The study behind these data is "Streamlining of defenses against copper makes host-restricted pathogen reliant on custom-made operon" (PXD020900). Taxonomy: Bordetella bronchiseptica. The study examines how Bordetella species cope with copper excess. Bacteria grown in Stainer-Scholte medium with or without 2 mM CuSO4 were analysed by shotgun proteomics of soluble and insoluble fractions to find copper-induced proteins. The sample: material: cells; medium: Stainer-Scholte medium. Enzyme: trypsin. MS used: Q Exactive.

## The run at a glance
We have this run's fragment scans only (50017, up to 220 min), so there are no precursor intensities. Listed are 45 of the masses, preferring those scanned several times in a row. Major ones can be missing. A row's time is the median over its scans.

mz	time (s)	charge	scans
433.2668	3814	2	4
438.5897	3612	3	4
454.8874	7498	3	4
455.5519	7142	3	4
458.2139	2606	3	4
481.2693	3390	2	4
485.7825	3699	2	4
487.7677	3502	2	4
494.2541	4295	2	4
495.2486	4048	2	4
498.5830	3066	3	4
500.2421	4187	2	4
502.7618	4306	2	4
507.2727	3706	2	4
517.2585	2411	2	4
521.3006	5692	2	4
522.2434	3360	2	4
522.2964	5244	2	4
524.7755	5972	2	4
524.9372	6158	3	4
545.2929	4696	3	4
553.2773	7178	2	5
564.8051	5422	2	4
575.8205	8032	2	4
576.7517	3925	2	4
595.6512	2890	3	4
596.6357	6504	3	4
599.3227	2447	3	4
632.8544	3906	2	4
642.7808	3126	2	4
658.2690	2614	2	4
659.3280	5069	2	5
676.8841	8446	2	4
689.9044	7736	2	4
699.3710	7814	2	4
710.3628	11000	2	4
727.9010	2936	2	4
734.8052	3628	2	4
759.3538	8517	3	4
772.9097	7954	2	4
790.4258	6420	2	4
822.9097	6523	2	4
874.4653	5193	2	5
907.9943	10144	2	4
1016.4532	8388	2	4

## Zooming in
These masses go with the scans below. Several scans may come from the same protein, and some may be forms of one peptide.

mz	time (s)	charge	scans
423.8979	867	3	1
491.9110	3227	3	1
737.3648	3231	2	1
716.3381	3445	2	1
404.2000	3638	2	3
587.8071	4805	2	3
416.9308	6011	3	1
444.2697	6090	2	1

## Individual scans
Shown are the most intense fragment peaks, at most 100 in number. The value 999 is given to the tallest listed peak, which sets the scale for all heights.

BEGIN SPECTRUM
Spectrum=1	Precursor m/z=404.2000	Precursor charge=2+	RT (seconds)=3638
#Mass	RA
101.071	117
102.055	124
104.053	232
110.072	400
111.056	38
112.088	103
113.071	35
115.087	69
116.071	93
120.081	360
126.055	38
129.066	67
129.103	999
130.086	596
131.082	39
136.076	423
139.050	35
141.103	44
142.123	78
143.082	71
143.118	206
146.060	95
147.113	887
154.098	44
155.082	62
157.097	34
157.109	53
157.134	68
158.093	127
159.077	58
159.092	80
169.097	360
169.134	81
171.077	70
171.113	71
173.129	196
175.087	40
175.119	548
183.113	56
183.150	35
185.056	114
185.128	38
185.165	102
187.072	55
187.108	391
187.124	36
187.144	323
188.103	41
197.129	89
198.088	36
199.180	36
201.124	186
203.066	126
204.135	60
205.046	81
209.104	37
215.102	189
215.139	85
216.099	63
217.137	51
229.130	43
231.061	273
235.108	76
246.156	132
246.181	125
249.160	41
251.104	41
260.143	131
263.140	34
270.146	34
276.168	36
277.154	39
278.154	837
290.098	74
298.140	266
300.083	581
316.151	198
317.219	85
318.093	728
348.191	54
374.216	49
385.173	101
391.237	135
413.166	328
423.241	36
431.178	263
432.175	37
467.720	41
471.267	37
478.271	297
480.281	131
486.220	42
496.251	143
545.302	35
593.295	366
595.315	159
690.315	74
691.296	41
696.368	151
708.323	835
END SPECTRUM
Ranking:
#1 VDDSLMK, high
From: Glutathione-binding protein GsiB (BB3712, A0A0H3LSG3)
Annotated peaks: y1-H2O = 129.103 | y1 = 147.113 | y2 = 278.154 | y6 = 708.323 | internal-DDS = 318.093 | y1-NH3 = 130.086 | internal-DDS-H2O = 300.083 | a2 = 187.108 | y5 = 593.295 | y4 = 478.271 | internal-DSL-H2O = 298.140 | internal-DDSL = 431.178 | M immonium = 104.053 | internal-DSL = 316.151 | b2 = 215.102 | y3 = 391.237 | y2-H2O = 260.143 | y6-H2O = 690.315 | y6-NH3 = 691.296

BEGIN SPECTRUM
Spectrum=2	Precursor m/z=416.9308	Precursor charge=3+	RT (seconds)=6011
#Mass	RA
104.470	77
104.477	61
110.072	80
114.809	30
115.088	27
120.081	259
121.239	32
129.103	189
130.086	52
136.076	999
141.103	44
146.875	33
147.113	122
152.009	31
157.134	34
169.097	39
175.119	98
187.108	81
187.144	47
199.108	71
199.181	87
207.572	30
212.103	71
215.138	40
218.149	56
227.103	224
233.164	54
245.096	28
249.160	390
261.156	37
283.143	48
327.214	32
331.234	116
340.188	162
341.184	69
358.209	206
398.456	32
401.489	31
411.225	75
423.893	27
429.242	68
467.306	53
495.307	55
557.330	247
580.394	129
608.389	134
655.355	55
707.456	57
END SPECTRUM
Ranking:
#1 LGRPALVLAPNK, high
From: UvrABC system protein B (uvrB, Q7WK66)
Annotated peaks: y3 = 358.209 | y1-H2O = 129.103 | b6 = 608.389 | a6 = 580.394 | y1 = 147.113 | y3-NH3 = 341.184 | y4 = 429.242 | b7 = 707.456 | b5 = 495.307 | a5 = 467.306 | y1-NH3 = 130.086 | y2 = 261.156 | b3 = 327.214

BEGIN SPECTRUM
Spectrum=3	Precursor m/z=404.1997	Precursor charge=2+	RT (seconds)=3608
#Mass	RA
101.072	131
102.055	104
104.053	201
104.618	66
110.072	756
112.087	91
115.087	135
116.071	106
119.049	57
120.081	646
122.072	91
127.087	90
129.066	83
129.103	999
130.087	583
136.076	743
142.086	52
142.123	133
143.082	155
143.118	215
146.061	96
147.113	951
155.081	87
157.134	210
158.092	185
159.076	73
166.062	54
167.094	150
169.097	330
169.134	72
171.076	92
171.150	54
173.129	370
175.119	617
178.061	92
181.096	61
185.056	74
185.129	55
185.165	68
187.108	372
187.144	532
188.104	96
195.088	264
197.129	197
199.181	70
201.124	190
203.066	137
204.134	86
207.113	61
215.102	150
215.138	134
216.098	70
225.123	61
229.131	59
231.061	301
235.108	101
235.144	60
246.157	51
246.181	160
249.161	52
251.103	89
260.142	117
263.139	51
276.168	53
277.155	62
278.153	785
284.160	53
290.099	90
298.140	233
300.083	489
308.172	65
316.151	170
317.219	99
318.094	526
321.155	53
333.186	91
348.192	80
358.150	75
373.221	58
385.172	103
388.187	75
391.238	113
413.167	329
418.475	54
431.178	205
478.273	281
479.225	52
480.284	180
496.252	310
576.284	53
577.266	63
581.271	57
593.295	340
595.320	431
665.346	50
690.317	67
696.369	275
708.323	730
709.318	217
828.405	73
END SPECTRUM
Same precursor as scan 1. The peaks in common include scan 1's b2, y1, y2, y3, y4, y5 and y6.
Ranking:
#1 VDDSLMK, high
From: Glutathione-binding protein GsiB (BB3712, A0A0H3LSG3)
Annotated peaks: y1-H2O = 129.103 | y1 = 147.113 | y2 = 278.153 | y6 = 708.323 | y1-NH3 = 130.087 | internal-DDS = 318.094 | internal-DDS-H2O = 300.083 | a2 = 187.108 | y5 = 593.295 | y4 = 478.273 | internal-DSL-H2O = 298.140 | internal-DDSL = 431.178 | M immonium = 104.053 | internal-DSL = 316.151 | b2 = 215.102 | y2-H2O = 260.142 | y3 = 391.238 | y6-H2O = 690.317

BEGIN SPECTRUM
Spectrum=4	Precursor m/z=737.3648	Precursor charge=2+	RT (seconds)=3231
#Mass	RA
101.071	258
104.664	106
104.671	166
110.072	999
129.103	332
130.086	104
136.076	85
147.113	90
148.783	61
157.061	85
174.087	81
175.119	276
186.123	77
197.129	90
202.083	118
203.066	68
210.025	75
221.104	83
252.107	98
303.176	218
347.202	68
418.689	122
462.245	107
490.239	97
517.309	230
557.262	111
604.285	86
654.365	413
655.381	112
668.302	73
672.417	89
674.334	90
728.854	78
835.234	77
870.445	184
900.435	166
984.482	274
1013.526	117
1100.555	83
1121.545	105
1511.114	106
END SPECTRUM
Ranking:
#1 [-17.0265]-QIQHNTDHGITAR, high
From: UvrABC system protein B (uvrB, Q7WK66)
Annotated peaks: H immonium = 110.072 | y6 = 654.365 | y1 = 175.119 | y9 = 984.482 | Q immonium = 101.071 | y5 = 517.309 | y8 = 870.445 | a4 = 462.245 | y10 = 1121.545 | internal-HN = 252.107 | b4 = 490.239 | a2 = 197.129 | b5 = 604.285 | precursor-NH3 2+ = 728.854 | y3 = 347.202

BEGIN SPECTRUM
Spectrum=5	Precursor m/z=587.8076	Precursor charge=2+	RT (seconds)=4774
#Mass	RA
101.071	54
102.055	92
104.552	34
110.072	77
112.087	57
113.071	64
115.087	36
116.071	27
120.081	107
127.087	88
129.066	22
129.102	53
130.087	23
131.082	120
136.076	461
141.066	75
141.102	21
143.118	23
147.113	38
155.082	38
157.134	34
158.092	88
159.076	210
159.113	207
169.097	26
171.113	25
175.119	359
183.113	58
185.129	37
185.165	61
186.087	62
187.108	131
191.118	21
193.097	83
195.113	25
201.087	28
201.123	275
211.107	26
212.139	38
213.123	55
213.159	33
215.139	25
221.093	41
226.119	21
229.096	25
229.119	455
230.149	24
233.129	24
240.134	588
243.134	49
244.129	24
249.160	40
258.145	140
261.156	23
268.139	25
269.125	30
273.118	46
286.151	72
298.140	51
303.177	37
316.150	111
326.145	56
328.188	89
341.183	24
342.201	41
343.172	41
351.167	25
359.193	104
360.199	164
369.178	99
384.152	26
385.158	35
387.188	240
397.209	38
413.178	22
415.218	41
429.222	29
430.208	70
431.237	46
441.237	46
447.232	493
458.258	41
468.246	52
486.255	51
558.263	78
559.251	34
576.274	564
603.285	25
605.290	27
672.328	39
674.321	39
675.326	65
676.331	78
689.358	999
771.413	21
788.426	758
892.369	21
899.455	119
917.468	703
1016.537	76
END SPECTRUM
Ranking:
#1 ASVEVLESGQR, high
From: Glutathione-binding protein GsiB (BB3712, A0A0H3LSG3)
Annotated peaks: y6 = 689.358 | y7 = 788.426 | y8 = 917.468 | b3-H2O = 240.134 | y5 = 576.274 | y4 = 447.232 | internal-VE = 229.119 | y1 = 175.119 | internal-VE-CO = 201.123 | b4 = 387.188 | b2 = 159.076 | internal-SV-CO = 159.113 | y3 = 360.199 | b3 = 258.145 | internal-SV = 187.108 | a2 = 131.082 | y8-H2O = 899.455 | internal-SVE = 316.150 | a4 = 359.193 | b4-H2O = 369.178 | E immonium = 102.055 | internal-VEV = 328.188 | y1-NH3 = 158.092 | y5-H2O = 558.263 | y9 = 1016.537 | b2-H2O = 141.066 | y2-NH3 = 286.151 | y4-NH3 = 430.208 | internal-GQ = 186.087 | internal-VL-CO = 185.165 | R-NH3 immonium = 112.087 | Q immonium = 101.071 | b5-H2O = 468.246 | b5 = 486.255 | internal-SVE-H2O = 298.140 | internal-LE = 243.134 | internal-SGQ = 273.118 | y3-NH3 = 343.172 | internal-SVEV = 415.218 | internal-EVL = 342.201 | a5 = 458.258 | y6-NH3 = 672.328 | y2 = 303.177 | y5-NH3 = 559.251 | internal-VL = 213.159 | y4-H2O = 429.222 | internal-VE-H2O = 211.107 | internal-SV-H2O = 169.097 | internal-LE-CO = 215.139 | a3 = 230.149

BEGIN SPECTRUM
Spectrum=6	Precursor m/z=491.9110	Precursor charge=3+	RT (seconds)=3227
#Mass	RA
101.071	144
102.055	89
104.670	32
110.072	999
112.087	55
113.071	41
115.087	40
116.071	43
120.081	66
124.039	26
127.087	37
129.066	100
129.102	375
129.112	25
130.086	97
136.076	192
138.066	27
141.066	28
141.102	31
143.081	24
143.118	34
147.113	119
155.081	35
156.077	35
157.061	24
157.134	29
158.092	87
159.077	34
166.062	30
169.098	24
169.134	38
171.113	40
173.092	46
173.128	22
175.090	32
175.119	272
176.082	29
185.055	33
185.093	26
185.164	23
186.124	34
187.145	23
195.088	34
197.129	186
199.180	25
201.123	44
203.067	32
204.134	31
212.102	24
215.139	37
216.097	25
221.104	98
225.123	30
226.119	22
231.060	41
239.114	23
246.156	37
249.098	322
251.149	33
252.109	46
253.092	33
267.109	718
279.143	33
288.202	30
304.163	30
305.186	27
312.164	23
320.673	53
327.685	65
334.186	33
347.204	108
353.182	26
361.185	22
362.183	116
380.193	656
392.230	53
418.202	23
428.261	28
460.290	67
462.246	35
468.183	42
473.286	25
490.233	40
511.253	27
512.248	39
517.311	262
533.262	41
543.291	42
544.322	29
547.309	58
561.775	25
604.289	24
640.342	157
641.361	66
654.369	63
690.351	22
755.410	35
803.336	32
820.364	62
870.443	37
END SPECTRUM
Same neutral mass as scan 4, in a different charge state and at about the same time. The peaks in common include scan 4's b5, y1, y3, y5, y6 and y8.
Ranking:
#1 [-17.0265]-QIQHNTDHGITAR, high
From: UvrABC system protein B (uvrB, Q7WK66)
Annotated peaks: H immonium = 110.072 | y1 = 175.119 | y5 = 517.311 | a2 = 197.129 | Q immonium = 101.071 | y3 = 347.204 | y1-NH3 = 158.092 | y4 = 460.290 | y6 2+ = 327.685 | y6 = 654.369 | b7 = 820.364 | R-NH3 immonium = 112.087 | internal-HNTD = 468.183 | y2 = 246.156 | y8 = 870.443 | b7-NH3 = 803.336 | b2 = 225.123 | b3 = 353.182 | R immonium = 129.112 | b5 = 604.289

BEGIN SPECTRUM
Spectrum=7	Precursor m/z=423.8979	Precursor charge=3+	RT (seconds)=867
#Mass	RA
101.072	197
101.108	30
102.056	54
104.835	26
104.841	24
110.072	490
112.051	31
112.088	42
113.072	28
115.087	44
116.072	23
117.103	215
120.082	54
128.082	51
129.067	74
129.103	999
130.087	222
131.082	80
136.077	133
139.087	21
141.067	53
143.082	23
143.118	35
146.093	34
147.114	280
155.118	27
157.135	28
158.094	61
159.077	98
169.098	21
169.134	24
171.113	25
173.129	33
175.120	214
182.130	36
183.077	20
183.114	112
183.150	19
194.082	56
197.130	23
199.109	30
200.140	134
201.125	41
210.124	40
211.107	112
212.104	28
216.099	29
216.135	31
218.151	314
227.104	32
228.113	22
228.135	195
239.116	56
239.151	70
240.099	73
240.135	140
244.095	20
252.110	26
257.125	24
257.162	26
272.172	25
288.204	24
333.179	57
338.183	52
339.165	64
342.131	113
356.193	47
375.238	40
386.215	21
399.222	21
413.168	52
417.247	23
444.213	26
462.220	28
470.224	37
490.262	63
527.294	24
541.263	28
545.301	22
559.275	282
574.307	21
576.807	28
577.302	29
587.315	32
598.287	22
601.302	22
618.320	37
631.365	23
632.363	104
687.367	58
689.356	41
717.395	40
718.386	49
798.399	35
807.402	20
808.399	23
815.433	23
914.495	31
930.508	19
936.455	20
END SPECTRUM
Ranking:
#1 VQQVQKPEDAK, high
From: Glutathione-binding protein GsiB (BB3712, A0A0H3LSG3)
Annotated peaks: y1-H2O = 129.103 | y2 = 218.151 | y5 = 559.275 | y1 = 147.114 | y1-NH3 = 130.087 | Q immonium = 101.072 | b2 = 228.135 | a2 = 200.140 | internal-PED = 342.131 | b2-NH3 = 211.107 | b3-NH3 = 339.165 | y6 = 687.367 | y3 = 333.179 | E immonium = 102.056 | internal-PEDA = 413.168 | b3-H2O = 338.183 | b3 = 356.193 | y2-NH3 = 201.125 | b2-H2O = 210.124 | internal-KPED = 470.224 | y7-NH3 = 798.399 | y8 = 914.495 | K immonium = 101.108 | y10-NH3 2+ = 577.302 | y4 = 462.220 | y10-H2O 2+ = 576.807 | y5-H2O = 541.263 | y4-H2O = 444.213 | y7 = 815.433

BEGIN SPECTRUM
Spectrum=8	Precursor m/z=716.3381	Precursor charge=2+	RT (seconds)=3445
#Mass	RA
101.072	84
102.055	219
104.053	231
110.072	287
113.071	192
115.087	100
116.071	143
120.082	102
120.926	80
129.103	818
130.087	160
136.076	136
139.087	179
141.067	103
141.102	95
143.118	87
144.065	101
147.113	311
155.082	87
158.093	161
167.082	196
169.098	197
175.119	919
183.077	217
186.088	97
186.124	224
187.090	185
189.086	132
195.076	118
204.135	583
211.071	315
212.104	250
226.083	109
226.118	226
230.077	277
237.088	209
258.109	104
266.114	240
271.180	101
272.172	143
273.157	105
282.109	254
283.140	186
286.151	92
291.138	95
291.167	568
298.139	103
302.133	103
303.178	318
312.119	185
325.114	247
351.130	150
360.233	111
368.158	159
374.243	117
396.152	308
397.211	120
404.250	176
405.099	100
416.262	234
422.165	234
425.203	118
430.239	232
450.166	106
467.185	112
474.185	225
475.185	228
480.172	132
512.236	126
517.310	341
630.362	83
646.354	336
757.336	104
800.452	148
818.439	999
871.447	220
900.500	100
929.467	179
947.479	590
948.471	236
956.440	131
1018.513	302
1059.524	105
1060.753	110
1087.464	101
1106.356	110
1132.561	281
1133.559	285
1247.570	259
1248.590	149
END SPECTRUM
Ranking:
#1 [-17.0265]-QNFGDSPQVAVMR, very low
From: Tetratricopeptide repeat protein (L490_1613, A0ABR4RD51), if the peptide is right
Annotated peaks: y1 = 175.119 | M immonium = 104.053 | y1-NH3 = 158.093 | y7 = 800.452 | b2 = 226.083 | y10 = 1059.524 | F immonium = 120.082 | Q immonium = 101.072

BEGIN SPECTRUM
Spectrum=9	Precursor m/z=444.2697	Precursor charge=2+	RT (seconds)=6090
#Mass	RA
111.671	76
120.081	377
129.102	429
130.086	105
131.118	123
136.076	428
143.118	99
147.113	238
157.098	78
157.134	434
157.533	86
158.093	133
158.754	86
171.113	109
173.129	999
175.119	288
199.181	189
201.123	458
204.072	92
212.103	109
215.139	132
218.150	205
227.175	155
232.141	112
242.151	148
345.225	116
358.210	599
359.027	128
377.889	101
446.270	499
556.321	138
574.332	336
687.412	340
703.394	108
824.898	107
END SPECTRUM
Ranking:
#1 SLIQTIGR, high
From: UvrABC system protein B (uvrB, Q7WK66)
Annotated peaks: a2 = 173.129 | y4 = 446.270 | b2 = 201.123 | y6 = 687.412 | y5 = 574.332 | y1 = 175.119 | internal-LI-CO = 199.181 | internal-LI = 227.175 | internal-IQ = 242.151 | y5-H2O = 556.321 | y1-NH3 = 158.093 | internal-TI = 215.139 | y3 = 345.225 | y2 = 232.141 | internal-IG = 171.113 | internal-IG-CO = 143.118

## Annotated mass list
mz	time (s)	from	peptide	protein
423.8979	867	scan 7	VQQVQKPEDAK	Glutathione-binding protein GsiB (A0A0H3LSG3)
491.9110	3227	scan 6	[-17.0265]-QIQHNTDHGITAR	uvrB
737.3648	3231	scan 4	[-17.0265]-QIQHNTDHGITAR	uvrB
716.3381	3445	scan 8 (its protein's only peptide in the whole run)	[-17.0265]-QNFGDSPQVAVMR (only a guess)	Tetratricopeptide repeat protein (A0ABR4RD51), if the peptide is right (rests on one peptide)
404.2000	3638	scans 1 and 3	VDDSLMK	Glutathione-binding protein GsiB (A0A0H3LSG3)
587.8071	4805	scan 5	ASVEVLESGQR	Glutathione-binding protein GsiB (A0A0H3LSG3)
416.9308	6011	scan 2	LGRPALVLAPNK	uvrB
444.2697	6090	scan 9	SLIQTIGR	uvrB

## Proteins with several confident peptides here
- Scans 1, 3, 5 and 7: 3 peptides of Glutathione-binding protein GsiB (BB3712, A0A0H3LSG3). These scans cover residues 381-391, 395-405 and 448-454 of its 517 residues.
- Scans 2, 4, 6 and 9: 3 peptides of UvrABC system protein B (uvrB, Q7WK66). These scans cover residues 65-76, 542-549 and 583-595 of its 675 residues.